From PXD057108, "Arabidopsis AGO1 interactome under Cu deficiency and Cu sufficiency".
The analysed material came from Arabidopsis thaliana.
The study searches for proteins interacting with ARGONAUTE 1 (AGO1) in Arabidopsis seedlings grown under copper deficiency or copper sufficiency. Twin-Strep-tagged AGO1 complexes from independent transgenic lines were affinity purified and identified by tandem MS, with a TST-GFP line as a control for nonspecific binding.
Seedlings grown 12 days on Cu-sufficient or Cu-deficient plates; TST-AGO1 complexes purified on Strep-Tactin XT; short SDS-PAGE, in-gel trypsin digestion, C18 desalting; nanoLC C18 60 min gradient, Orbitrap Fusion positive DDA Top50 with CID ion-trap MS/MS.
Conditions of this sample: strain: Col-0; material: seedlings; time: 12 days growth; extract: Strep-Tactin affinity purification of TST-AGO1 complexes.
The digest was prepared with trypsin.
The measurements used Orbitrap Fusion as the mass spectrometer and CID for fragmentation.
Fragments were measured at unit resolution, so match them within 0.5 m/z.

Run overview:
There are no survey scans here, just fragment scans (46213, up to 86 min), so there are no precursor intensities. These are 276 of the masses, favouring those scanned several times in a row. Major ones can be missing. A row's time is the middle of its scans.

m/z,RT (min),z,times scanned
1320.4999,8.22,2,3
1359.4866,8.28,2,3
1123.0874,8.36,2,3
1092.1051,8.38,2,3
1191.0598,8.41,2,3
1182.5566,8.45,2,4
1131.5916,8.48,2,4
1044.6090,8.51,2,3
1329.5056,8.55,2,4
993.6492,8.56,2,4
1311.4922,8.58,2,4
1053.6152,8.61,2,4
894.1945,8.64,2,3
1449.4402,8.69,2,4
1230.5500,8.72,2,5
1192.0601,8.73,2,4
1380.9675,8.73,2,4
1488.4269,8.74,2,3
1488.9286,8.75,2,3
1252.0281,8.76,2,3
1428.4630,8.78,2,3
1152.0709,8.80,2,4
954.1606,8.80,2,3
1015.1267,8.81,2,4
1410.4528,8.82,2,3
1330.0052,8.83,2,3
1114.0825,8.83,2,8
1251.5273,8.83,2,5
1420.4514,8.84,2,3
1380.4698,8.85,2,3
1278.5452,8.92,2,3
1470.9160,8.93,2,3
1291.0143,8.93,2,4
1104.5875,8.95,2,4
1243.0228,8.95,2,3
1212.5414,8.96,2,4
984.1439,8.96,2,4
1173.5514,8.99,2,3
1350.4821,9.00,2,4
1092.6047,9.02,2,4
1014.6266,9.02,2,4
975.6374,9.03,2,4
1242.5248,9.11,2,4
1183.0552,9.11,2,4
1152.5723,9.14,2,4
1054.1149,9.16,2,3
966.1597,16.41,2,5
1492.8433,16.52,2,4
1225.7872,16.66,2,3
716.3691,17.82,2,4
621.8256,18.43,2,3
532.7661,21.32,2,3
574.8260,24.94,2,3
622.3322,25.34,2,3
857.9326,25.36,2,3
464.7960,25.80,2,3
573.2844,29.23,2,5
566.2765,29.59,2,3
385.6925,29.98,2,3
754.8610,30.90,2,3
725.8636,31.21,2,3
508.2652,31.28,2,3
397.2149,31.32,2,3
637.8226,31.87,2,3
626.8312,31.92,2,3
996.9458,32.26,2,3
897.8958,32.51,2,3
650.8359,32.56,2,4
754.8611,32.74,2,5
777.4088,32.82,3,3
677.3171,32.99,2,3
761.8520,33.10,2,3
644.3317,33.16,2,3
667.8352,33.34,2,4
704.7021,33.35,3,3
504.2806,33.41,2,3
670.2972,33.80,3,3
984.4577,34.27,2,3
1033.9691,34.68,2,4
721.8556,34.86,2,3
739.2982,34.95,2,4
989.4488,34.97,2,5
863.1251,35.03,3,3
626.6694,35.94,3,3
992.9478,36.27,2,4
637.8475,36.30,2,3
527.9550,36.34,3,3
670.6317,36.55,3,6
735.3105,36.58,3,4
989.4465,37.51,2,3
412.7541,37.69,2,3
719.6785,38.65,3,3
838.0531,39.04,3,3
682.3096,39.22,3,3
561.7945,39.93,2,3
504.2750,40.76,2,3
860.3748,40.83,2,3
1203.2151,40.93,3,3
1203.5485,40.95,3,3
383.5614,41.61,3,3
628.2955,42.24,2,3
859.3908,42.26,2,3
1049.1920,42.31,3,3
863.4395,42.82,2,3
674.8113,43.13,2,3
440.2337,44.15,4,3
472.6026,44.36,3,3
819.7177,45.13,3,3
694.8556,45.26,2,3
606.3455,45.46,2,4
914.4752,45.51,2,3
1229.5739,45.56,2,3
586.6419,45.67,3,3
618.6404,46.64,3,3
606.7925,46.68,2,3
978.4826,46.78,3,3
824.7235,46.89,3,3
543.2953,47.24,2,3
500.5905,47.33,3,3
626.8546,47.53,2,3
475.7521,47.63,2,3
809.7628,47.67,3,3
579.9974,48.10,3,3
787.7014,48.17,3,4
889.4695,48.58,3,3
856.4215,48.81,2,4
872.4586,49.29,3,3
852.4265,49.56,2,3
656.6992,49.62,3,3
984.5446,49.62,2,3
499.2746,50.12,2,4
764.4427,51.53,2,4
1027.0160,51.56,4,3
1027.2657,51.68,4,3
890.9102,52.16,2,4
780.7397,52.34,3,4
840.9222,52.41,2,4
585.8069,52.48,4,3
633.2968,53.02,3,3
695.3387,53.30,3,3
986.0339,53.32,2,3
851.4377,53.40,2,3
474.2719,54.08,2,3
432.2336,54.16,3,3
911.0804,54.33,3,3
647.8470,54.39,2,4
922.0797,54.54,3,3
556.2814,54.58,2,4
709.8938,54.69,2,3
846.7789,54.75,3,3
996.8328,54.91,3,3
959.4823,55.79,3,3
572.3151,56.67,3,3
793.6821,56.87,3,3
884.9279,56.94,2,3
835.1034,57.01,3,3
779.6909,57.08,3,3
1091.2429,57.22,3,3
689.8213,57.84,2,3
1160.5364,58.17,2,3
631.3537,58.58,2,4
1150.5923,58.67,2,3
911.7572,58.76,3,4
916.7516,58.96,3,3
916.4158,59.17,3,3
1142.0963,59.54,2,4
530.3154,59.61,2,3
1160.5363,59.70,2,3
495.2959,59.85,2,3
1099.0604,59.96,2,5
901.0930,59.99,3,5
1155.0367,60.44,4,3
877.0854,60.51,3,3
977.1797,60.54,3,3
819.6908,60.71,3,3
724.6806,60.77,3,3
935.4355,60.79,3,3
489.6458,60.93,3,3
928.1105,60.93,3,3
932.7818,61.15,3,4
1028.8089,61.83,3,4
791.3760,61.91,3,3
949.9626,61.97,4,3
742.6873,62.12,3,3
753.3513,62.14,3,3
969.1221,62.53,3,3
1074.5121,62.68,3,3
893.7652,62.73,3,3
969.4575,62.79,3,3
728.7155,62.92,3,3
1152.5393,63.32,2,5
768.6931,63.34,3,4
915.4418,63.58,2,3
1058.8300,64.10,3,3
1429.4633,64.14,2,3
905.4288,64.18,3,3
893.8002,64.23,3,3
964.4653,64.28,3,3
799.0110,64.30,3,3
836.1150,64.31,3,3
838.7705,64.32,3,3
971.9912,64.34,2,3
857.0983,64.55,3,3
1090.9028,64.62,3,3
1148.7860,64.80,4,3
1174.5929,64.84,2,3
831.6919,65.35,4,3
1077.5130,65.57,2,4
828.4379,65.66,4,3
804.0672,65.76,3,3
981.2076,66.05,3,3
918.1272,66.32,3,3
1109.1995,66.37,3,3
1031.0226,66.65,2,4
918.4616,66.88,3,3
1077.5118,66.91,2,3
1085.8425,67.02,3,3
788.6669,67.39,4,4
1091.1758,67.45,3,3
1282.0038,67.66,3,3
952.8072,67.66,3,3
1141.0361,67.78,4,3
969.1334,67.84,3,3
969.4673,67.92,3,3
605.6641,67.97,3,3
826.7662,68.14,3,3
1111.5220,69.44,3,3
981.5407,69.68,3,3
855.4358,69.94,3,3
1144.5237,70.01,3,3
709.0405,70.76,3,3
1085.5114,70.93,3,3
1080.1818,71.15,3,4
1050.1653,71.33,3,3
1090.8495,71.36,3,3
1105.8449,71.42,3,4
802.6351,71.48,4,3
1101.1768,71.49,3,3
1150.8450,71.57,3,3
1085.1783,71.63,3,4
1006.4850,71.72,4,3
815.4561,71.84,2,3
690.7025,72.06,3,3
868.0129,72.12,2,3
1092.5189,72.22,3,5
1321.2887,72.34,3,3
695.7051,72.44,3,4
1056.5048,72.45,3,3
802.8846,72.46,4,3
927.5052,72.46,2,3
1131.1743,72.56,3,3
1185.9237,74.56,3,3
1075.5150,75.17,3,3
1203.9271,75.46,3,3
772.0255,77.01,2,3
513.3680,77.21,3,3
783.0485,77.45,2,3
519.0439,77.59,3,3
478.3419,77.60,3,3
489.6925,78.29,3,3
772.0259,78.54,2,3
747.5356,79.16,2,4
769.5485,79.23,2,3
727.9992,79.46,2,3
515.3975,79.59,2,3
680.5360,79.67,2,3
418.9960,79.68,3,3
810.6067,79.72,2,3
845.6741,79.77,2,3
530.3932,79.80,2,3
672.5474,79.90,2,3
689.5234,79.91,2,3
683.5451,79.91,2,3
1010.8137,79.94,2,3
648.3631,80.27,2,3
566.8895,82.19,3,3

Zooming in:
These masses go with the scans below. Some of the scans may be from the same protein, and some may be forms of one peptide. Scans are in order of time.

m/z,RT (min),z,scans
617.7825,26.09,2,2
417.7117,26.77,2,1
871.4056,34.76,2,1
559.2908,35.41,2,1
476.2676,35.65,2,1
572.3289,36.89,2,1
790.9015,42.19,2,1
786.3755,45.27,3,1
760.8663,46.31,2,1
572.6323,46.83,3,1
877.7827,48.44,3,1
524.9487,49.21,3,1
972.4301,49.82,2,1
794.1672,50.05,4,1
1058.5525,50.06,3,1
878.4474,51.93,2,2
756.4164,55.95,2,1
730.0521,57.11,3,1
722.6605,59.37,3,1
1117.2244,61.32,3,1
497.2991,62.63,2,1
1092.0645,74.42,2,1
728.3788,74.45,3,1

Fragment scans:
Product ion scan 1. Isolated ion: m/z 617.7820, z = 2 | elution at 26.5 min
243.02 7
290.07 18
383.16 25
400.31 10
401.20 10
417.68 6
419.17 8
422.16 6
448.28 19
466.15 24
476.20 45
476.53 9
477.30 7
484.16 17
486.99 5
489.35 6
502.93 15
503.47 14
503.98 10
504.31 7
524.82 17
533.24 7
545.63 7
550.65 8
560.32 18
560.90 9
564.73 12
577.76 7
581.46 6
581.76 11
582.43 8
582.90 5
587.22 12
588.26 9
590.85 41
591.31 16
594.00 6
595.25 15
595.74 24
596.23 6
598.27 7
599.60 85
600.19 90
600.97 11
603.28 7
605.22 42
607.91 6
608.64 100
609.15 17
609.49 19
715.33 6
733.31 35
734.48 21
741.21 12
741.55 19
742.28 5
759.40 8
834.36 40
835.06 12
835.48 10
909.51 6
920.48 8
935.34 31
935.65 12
Leading candidate: EGLTTQEGEDR (confidence 99%)
Fragment annotation: 608.64 [precursor-18^2], 476.20 [y4], 605.22 [y5], 834.36 [y7], 733.31 [y6], 935.34 [y8], 383.16 [b4-18], 734.48 [y6 13C], 290.07 [y2], 524.82 [y9^2], 484.16 [b5-18], 587.22 [y5-18], 759.40 [b7], 419.17 [y3], 715.33 [y6-18], 417.68 [y7^2]

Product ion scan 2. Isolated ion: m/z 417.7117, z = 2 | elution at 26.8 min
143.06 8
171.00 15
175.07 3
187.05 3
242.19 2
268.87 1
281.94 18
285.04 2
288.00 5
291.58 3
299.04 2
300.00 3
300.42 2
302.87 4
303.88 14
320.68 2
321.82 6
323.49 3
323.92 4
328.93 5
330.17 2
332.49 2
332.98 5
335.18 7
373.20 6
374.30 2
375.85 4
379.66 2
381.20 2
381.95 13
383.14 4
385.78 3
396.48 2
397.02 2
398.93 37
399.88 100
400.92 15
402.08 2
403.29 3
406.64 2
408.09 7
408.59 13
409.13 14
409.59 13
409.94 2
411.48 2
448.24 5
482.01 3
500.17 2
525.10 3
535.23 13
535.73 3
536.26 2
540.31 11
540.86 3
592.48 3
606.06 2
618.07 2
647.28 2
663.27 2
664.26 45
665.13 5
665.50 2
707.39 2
Leading candidate: AVESLC[+57.0215]R (confidence 90%)
Fragment annotation: 664.26 [y5], 171.00 [b2], 408.59 [precursor-18^2], 535.23 [y4], 143.06 [a2], 335.18 [y2], 665.13 [y5 13C], 448.24 [y3], 175.07 [y1]

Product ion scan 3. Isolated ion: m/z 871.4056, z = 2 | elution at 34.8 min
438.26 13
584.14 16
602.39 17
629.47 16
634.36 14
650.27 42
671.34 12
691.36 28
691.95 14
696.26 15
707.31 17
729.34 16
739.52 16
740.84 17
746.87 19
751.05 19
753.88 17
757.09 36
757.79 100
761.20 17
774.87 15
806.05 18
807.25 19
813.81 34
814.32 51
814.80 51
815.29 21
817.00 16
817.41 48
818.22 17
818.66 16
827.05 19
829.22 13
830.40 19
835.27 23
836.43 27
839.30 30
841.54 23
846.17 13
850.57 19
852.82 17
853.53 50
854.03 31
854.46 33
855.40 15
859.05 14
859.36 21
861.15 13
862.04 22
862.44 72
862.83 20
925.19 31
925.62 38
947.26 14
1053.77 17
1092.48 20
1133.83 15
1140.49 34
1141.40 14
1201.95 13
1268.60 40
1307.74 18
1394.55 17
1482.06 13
Leading candidate: GSSELGASQFQTNSSNK (confidence 99%)
Fragment annotation: 862.44 [precursor-18^2], 817.41 [b9], 650.27 [y6], 1268.60 [y12], 925.62 [y8], 1140.49 [y10], 691.36 [y13^2], 1092.48 [b11], 818.22 [b9 13C], 1394.55 [b14], 602.39 [b7], 1141.40 [y10 13C], 671.34 [b8-18]

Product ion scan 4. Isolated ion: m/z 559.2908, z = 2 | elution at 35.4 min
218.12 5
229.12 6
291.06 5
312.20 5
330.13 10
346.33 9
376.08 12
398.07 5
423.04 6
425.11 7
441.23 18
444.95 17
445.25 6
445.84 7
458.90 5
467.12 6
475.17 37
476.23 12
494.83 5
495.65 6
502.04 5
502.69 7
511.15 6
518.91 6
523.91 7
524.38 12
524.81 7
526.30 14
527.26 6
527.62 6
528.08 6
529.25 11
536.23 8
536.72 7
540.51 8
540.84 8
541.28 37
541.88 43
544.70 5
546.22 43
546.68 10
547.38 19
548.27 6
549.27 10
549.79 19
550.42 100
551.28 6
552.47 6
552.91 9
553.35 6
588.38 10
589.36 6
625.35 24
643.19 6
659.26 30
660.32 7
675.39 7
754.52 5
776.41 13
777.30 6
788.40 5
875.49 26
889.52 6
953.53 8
Leading candidate: ELSEIAEQAK (confidence 99%)
Fragment annotation: 550.42 [precursor-18^2], 546.22 [y5], 475.17 [y4], 659.26 [y6], 875.49 [y8], 625.35 [b6-18], 441.23 [b4-18], 476.23 [y4 13C], 529.25 [y5-17], 330.13 [b3], 346.33 [y3], 953.53 [b9-18], 660.32 [y6 13C], 643.19 [b6], 218.12 [y2], 312.20 [b3-18], 788.40 [y7]

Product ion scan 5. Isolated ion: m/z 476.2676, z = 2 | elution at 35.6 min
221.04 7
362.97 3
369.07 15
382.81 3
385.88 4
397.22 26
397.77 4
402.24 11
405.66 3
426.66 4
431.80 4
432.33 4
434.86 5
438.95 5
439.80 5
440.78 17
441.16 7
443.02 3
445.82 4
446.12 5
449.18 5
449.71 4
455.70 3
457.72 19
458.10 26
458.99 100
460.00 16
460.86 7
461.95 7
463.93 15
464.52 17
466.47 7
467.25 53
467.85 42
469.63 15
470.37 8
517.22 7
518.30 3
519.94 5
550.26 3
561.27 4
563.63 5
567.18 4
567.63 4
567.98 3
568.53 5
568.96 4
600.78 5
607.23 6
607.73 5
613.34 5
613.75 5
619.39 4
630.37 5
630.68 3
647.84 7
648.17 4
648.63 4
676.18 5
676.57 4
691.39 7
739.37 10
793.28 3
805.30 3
Leading candidate: no confident match

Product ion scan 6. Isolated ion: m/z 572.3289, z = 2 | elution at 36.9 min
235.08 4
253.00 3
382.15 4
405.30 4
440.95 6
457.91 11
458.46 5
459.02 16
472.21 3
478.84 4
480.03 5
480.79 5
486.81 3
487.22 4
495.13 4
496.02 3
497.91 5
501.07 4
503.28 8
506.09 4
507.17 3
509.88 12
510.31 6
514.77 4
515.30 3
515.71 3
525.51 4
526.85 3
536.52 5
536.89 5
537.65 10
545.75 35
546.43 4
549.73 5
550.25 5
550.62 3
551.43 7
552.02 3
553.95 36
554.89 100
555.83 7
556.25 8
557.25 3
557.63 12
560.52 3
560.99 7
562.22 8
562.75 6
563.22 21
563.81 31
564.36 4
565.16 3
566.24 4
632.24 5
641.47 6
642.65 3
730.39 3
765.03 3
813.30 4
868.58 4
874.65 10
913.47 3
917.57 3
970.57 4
Leading candidate: LRELESLAGR (confidence 90%)
Fragment annotation: 563.81 [precursor-18^2], 874.65 [y8], 503.28 [y5], 641.47 [b5]

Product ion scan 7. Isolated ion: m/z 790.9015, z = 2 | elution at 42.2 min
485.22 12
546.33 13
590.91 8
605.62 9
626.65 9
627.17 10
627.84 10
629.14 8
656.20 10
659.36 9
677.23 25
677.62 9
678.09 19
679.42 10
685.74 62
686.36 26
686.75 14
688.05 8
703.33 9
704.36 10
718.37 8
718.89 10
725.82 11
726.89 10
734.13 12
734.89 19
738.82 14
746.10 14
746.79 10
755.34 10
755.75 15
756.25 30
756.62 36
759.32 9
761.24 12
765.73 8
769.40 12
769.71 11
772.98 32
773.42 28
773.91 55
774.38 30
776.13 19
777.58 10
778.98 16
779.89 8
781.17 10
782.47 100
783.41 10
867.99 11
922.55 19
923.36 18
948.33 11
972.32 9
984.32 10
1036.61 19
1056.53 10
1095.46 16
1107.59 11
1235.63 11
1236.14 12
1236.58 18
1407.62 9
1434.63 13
Leading candidate: GSYRELSEIAEQAK (confidence 90%)
Fragment annotation: 922.55 [b8], 1434.63 [b13], 546.33 [y5], 1235.63 [b11], 718.89 [y12^2], 659.36 [y6]

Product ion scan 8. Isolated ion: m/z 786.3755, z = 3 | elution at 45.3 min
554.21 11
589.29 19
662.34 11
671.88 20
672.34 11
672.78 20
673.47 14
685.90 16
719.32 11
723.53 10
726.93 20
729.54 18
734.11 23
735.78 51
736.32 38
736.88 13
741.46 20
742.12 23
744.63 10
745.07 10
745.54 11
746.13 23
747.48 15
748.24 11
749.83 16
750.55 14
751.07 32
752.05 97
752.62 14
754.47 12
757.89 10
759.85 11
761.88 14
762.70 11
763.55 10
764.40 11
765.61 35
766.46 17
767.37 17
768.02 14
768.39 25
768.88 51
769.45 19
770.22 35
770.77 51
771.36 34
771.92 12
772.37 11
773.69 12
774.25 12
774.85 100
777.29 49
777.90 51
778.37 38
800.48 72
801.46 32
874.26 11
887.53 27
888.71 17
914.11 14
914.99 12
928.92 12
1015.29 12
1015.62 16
Leading candidate: QASHEDNNLSVFGASPPSSVASR (confidence 60%)
Fragment annotation: 800.48 [y8], 735.78 [b14^2], 801.46 [y8 13C], 887.53 [y9], 671.88 [b12^2], 888.71 [y9 13C], 1015.62 [y11]

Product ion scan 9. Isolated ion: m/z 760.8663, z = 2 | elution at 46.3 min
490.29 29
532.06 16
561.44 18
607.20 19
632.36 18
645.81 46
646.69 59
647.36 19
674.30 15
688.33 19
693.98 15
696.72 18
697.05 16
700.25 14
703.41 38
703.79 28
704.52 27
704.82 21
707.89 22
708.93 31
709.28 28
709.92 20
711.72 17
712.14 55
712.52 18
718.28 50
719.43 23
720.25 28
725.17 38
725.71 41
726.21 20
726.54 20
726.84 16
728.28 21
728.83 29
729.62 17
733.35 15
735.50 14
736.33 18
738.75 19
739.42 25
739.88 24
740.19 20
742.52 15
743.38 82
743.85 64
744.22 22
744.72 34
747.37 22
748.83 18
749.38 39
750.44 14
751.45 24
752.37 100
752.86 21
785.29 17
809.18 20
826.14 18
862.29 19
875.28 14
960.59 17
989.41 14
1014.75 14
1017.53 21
Leading candidate: TELC[+57.0215]GELSVNDVGK (confidence 90%)
Fragment annotation: 718.28 [y7], 645.81 [y12^2], 719.43 [y7 13C], 1017.53 [y10], 785.29 [b7-18], 960.59 [y9], 989.41 [b9]

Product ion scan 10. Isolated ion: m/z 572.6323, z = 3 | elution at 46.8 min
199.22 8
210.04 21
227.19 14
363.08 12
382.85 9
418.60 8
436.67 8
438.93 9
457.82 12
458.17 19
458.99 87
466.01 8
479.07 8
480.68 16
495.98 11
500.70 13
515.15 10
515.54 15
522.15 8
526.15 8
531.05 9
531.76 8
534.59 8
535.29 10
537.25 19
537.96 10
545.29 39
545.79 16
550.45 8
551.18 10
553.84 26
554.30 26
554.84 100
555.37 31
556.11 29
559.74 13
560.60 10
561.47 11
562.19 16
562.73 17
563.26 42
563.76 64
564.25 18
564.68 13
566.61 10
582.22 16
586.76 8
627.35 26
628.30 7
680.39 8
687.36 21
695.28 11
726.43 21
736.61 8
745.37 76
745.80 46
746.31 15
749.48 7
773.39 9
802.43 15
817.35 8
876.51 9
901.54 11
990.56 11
Leading candidate: ILADKAC[+57.0215]AFVTYTSR (confidence 90%)
Fragment annotation: 745.37 [y13^2], 545.29 [b10^2], 627.35 [y5], 726.43 [y6], 227.19 [b2], 363.08 [y3], 990.56 [b9], 495.98 [b9^2], 526.15 [y4], 199.22 [a2], 628.30 [y5 13C]

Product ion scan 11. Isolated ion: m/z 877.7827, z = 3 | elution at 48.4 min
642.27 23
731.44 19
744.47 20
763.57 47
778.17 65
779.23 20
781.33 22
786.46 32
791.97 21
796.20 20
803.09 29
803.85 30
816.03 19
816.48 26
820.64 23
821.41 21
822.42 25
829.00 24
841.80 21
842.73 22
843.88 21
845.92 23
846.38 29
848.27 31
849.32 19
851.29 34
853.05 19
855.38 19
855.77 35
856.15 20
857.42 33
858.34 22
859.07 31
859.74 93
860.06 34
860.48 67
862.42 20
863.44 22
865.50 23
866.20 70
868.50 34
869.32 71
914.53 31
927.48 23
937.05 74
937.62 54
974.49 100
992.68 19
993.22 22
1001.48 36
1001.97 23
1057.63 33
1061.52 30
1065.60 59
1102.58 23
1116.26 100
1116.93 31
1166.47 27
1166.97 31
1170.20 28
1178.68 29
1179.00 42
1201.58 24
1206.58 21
Leading candidate: EGLTTQEGEDRIQIFGPNKLEEK (confidence 99%)
Fragment annotation: 1116.26 [y19^2], 859.74 [b15^2], 1065.60 [y18^2], 1179.00 [b21^2], 1001.48 [y17^2], 857.42 [y7], 1057.63 [b19^2], 914.53 [y8], 1166.97 [y20^2], 1061.52 [y9], 816.48 [b8], 927.48 [b9-18 or b17-18^2], 858.34 [y7 13C]

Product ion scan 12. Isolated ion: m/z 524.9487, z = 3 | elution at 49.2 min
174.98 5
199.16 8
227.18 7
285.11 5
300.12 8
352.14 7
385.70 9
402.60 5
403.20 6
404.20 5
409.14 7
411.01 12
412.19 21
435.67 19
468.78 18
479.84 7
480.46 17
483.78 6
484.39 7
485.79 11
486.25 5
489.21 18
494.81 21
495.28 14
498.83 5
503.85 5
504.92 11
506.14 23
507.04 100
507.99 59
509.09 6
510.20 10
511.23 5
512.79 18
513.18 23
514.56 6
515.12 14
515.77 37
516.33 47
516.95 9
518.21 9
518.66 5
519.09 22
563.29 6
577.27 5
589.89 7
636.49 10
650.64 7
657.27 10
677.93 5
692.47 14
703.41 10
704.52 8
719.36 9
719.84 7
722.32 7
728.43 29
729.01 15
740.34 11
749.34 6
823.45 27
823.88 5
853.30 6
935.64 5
Leading candidate: LKGLDIETPSHYTV (confidence 98%)
Fragment annotation: 728.43 [b13^2], 412.19 [b4], 435.67 [b8^2], 510.20 [b5-17], 703.41 [y6], 719.36 [b13-18^2], 385.70 [b7^2], 484.39 [b9^2], 677.93 [b12^2], 402.60 [y7^2], 511.23 [b5-17 13C]

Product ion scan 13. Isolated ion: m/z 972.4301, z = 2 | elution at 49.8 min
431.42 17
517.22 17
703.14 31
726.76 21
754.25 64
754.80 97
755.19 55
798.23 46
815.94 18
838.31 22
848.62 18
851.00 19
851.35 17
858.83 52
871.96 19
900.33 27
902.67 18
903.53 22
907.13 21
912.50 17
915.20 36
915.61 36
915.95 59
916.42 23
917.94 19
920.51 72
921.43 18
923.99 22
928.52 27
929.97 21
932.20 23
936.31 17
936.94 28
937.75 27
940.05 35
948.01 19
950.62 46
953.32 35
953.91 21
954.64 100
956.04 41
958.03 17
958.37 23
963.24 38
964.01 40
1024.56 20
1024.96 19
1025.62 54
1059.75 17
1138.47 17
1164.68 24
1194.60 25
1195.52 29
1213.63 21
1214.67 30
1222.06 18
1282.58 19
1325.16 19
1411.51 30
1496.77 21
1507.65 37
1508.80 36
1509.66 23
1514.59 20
Leading candidate: SDFSPESGIADYSASPDAK (confidence 99%)
Fragment annotation: 754.80 [y15^2], 920.51 [b9], 798.23 [y16^2], 963.24 [precursor-18^2], 1507.65 [y15], 1508.80 [y15 13C], 953.32 [y9], 1194.60 [y12], 838.31 [y8], 1514.59 [b15], 1024.56 [y10], 921.43 [b9 13C], 517.22 [y5], 936.31 [y9-17]

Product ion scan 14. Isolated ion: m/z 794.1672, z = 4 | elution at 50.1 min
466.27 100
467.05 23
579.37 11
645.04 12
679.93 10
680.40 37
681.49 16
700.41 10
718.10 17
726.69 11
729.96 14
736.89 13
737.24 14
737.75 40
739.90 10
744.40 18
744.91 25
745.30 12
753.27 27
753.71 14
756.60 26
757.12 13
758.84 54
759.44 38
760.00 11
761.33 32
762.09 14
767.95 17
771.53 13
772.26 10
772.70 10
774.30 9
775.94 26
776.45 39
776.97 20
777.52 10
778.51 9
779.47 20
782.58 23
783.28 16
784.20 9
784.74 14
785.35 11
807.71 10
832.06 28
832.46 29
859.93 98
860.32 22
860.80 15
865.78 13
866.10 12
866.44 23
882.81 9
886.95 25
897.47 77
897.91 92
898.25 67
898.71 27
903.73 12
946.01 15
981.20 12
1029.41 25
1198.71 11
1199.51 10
Leading candidate: AGSSTEQDDKGKGSPVEGVVQPGALVTLPPPR (confidence 90%)
Fragment annotation: 466.27 [y4], 737.75 [b23^3], 776.45 [b8], 680.40 [y6], 779.47 [y7], 681.49 [y6 13C], 866.10 [b18^2 or b27^3], 579.37 [y5]

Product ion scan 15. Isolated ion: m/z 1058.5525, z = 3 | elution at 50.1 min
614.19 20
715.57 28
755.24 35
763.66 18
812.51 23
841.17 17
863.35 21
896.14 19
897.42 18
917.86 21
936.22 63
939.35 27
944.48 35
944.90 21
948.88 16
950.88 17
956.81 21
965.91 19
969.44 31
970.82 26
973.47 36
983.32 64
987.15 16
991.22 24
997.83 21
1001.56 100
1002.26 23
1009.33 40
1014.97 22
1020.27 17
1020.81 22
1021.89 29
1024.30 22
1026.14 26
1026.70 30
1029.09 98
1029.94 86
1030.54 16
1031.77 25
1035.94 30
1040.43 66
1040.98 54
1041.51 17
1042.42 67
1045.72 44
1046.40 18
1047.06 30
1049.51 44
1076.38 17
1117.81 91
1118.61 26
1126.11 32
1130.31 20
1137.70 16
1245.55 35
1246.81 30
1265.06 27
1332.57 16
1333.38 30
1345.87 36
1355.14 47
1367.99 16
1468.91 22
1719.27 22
Leading candidate: AGSSTEQDDKGKGSPVEGVVQPGALVTLPPPR (confidence 60%)
Fragment annotation: 1029.09 [b21^2], 1117.81 [y11], 936.22 [b29^3], 1355.14 [b28^2], 1049.51 [y21^2], 1345.87 [b28-18^2], 1245.55 [y12], 1118.61 [y11 13C], 1020.81 [y10], 863.35 [a9], 1076.38 [b11], 987.15 [y29^3]

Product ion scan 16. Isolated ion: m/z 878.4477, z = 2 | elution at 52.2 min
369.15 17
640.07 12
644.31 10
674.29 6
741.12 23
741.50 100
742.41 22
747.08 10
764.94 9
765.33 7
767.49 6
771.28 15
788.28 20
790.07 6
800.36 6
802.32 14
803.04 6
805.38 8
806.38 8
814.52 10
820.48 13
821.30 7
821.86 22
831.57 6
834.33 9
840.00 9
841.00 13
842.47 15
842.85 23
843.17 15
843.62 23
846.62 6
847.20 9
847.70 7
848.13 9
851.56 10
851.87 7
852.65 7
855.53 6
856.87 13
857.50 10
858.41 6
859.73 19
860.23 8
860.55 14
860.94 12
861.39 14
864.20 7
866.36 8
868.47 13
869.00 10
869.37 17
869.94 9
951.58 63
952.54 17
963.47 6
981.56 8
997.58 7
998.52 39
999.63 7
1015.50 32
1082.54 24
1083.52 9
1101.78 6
Leading candidate: LNNQGFMPLPPPSSTR (confidence 90%)
Fragment annotation: 741.50 [y7], 951.58 [y9], 998.52 [b9-17], 1015.50 [b9], 1082.54 [y10], 742.41 [y7 13C], 821.86 [y15^2], 788.28 [b7-17], 869.37 [precursor-18^2], 952.54 [y9 13C], 644.31 [y6], 764.94 [y14^2], 1083.52 [y10 13C], 805.38 [b7], 997.58 [b9-18], 999.63 [b9-17 13C], 674.29 [b6]

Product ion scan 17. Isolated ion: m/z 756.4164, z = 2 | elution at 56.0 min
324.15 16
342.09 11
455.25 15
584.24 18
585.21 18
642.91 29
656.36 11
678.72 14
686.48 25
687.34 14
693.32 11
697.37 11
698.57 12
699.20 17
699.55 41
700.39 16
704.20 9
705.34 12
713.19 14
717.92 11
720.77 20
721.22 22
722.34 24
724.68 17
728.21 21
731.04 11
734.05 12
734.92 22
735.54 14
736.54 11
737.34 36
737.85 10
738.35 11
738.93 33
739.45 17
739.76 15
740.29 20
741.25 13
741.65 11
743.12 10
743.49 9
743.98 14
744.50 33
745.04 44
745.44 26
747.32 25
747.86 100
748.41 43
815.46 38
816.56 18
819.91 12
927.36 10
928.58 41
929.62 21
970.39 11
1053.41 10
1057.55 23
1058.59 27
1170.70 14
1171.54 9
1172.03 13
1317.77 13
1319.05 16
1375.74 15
Leading candidate: HGFIEIETPILSR (confidence 99%)
Fragment annotation: 747.86 [precursor-18^2], 928.58 [y8], 815.46 [y7], 686.48 [y6], 1057.55 [y9], 929.62 [y8 13C], 816.56 [y7 13C], 584.24 [b5], 324.15 [b3-18], 455.25 [b4], 1170.70 [y10], 687.34 [y6 13C], 1317.77 [y11], 697.37 [b6], 342.09 [b3], 927.36 [b8], 1171.54 [y10 13C]

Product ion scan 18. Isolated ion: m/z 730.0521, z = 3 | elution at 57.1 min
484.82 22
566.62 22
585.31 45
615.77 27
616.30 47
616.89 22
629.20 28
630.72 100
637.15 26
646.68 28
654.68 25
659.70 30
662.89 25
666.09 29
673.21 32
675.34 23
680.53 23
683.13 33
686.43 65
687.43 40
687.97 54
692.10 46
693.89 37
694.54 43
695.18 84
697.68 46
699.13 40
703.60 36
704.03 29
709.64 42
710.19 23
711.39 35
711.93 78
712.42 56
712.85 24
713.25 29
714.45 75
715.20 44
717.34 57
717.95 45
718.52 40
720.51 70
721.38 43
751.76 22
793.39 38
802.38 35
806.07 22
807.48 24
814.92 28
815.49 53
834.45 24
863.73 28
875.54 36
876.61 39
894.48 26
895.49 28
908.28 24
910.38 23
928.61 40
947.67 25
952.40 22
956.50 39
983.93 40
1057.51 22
Relative to scan 17, this peptide measures about 676.32 Da heavier. The peaks in common include that scan's y6, y7, y8 and y9.
Leading candidate: YLEDRHGFIEIETPILSR (confidence 99%)
Fragment annotation: 630.72 [b10^2], 686.43 [y6], 815.49 [y7], 585.31 [y5], 928.61 [y8], 956.50 [y16^2], 802.38 [b13^2], 659.70 [y11^2], 834.45 [y14^2], 566.62 [b9^2], 1057.51 [y9], 751.76 [b12^2]

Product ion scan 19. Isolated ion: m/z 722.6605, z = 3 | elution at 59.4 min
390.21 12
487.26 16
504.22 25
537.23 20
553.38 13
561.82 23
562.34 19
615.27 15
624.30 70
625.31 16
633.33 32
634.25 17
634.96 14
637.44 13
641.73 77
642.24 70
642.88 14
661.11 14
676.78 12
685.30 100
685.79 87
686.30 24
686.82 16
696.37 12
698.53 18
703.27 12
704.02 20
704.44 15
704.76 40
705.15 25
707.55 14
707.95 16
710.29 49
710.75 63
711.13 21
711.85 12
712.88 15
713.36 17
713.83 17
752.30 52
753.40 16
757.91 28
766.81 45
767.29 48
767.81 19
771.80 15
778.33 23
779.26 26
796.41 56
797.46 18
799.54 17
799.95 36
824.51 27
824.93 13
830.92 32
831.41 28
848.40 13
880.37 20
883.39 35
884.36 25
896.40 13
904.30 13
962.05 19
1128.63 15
Leading candidate: none found

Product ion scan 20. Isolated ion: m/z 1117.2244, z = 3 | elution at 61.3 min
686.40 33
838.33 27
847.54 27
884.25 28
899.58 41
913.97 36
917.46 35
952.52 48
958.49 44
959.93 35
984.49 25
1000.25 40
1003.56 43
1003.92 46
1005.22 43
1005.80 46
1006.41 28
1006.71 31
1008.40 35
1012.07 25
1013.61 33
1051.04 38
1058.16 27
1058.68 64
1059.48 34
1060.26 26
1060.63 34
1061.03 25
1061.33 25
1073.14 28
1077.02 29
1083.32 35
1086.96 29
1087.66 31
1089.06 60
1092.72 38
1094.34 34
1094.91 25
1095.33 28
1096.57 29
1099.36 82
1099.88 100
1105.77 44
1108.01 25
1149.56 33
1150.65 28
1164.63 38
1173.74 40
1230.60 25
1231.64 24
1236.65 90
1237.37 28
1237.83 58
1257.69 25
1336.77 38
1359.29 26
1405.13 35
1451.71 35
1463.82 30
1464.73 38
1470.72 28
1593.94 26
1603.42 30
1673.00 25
Leading candidate: GKLEASPSFSLLNAQQSQQVSGSPSWWSQSK (confidence 90%)
Fragment annotation: 1236.65 [y11], 1003.92 [y18^2], 1005.80 [y8], 1092.72 [y9], 1008.40 [b19^2], 1451.71 [b27^2], 917.46 [b9], 1060.63 [y19^2], 1149.56 [y10], 1463.82 [y13], 1150.65 [y10 13C], 1230.60 [b12], 1231.64 [b12 13C]

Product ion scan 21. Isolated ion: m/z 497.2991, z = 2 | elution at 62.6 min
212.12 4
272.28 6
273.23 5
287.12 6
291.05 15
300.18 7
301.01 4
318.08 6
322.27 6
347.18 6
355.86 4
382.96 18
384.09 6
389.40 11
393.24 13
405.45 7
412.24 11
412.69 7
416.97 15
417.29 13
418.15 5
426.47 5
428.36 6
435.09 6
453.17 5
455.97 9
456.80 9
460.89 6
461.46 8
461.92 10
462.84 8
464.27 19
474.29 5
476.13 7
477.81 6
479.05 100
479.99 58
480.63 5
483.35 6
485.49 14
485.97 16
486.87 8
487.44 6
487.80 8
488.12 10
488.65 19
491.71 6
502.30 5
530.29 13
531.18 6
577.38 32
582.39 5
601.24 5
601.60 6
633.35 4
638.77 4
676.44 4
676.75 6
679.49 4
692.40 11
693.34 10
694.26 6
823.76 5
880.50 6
Leading candidate: IGFVIAAFR (confidence 99%)
Fragment annotation: 577.38 [y5], 464.27 [y4], 417.29 [b4], 530.29 [b5], 393.24 [y3], 412.24 [y7^2], 488.12 [precursor-18^2], 300.18 [b3-18], 880.50 [y8], 531.18 [b5 13C], 322.27 [y2], 502.30 [a5], 418.15 [b4 13C], 676.44 [y6]

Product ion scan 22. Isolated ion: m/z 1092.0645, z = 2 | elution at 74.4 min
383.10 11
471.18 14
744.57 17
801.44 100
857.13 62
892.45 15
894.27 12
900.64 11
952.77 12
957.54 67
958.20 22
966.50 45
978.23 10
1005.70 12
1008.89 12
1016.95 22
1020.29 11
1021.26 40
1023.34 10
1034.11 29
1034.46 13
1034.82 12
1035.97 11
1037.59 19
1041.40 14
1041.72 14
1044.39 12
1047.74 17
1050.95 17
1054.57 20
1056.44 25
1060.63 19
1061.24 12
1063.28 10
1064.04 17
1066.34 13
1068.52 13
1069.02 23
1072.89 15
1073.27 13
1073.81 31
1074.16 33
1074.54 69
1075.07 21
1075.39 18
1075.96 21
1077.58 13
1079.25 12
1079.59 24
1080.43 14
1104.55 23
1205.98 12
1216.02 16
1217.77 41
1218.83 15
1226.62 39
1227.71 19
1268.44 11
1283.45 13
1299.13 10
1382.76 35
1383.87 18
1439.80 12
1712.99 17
Leading candidate: [-17.0265]-QC[+57.0215]GAAPGDLILFGVGPVTSVNK (confidence 90%)
Fragment annotation: 801.44 [y8], 957.54 [y10], 857.13 [y17^2], 966.50 [b10], 1217.77 [y12], 1226.62 [b12], 1382.76 [b14], 1079.59 [b11], 1104.55 [y11], 1227.71 [b12 13C], 1383.87 [b14 13C], 1712.99 [y17], 744.57 [y7], 1218.83 [y12 13C], 892.45 [y18^2], 471.18 [b5], 1080.43 [b11 13C], 1439.80 [b15], 383.10 [b4-17], 900.64 [y9]

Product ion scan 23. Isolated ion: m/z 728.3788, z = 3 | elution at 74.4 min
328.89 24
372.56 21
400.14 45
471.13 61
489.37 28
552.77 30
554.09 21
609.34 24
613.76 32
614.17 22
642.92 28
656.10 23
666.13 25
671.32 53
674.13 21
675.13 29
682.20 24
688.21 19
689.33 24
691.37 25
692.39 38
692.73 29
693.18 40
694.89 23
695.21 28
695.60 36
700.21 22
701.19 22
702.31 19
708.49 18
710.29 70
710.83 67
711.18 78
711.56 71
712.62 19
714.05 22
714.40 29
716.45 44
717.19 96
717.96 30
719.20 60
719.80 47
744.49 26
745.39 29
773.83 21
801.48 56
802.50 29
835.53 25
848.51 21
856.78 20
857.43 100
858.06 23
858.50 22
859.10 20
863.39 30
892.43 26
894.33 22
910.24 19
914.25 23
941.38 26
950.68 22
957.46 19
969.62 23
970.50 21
Same neutral mass as scan 22, in a different charge state and at about the same time. The peaks in common include scan 22's b5, y7, y8, y10, y17^2 and y18^2.
Leading candidate: [-17.0265]-QC[+57.0215]GAAPGDLILFGVGPVTSVNK (confidence 90%)
Fragment annotation: 857.43 [y17^2], 711.56 [b15-18^2], 471.13 [b5], 801.48 [y8], 400.14 [b4], 613.76 [b12^2], 552.77 [y11^2], 802.50 [y8 13C], 892.43 [y18^2], 744.49 [y7], 666.13 [y13^2], 609.34 [y12^2], 957.46 [y10]

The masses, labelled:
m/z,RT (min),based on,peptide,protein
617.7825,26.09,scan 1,EGLTTQEGEDR,AHA2 (or a close relative)
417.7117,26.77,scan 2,AVESLC[+57.0215]R,PP2AA2
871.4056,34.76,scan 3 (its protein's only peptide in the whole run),GSSELGASQFQTNSSNK,WRKY4 (rests on one peptide)
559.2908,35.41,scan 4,ELSEIAEQAK,AHA2 (or a close relative)
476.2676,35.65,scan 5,not assigned,-
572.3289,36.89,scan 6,LRELESLAGR,Multiple inositol polyphosphate phosphatase 1 (A0A7G2DS08)
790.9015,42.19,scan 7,GSYRELSEIAEQAK,AHA2 (or a close relative)
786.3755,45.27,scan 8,QASHEDNNLSVFGASPPSSVASR (uncertain),"APUM5, if the peptide is right"
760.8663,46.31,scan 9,TELC[+57.0215]GELSVNDVGK,At4g33760
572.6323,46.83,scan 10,ILADKAC[+57.0215]AFVTYTSR,At1g07360
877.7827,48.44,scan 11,EGLTTQEGEDRIQIFGPNKLEEK,AHA2
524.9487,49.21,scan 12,LKGLDIETPSHYTV,AHA2
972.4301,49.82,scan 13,SDFSPESGIADYSASPDAK,NUP35
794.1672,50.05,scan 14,AGSSTEQDDKGKGSPVEGVVQPGALVTLPPPR,NUP35
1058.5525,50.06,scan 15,AGSSTEQDDKGKGSPVEGVVQPGALVTLPPPR (uncertain),"NUP35, if the peptide is right"
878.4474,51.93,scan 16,LNNQGFMPLPPPSSTR,NUP35
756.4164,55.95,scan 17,HGFIEIETPILSR,At4g33760
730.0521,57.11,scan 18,YLEDRHGFIEIETPILSR,At4g33760
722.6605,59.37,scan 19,not assigned,-
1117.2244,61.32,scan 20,GKLEASPSFSLLNAQQSQQVSGSPSWWSQSK,NUP35
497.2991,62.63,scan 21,IGFVIAAFR,APUM5
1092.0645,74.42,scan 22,[-17.0265]-QC[+57.0215]GAAPGDLILFGVGPVTSVNK,At4g33760
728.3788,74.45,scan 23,[-17.0265]-QC[+57.0215]GAAPGDLILFGVGPVTSVNK,At4g33760

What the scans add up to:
- Scans 1, 4, 7, 11 and 12: 5 peptides of ATPase 2, plasma membrane-type (AHA2, P19456). These scans cover residues 31-53, 898-911 and 935-948 of its 948 residues. 3 of the peptides could also come from a close relative.
- Scans 9, 17, 18, 22 and 23: 4 peptides of Aspartate--tRNA ligase, chloroplastic/mitochondrial (At4g33760, F4JJT9). These scans cover residues 76-89, 232-249 and 466-487 of its 664 residues.
- Scans 13, 14, 16 and 20: 4 peptides of Nuclear pore complex protein NUP35 (NUP35, O04326). These scans cover residues 66-84, 104-166 and 269-284 of its 329 residues. Scan 15 may belong here too.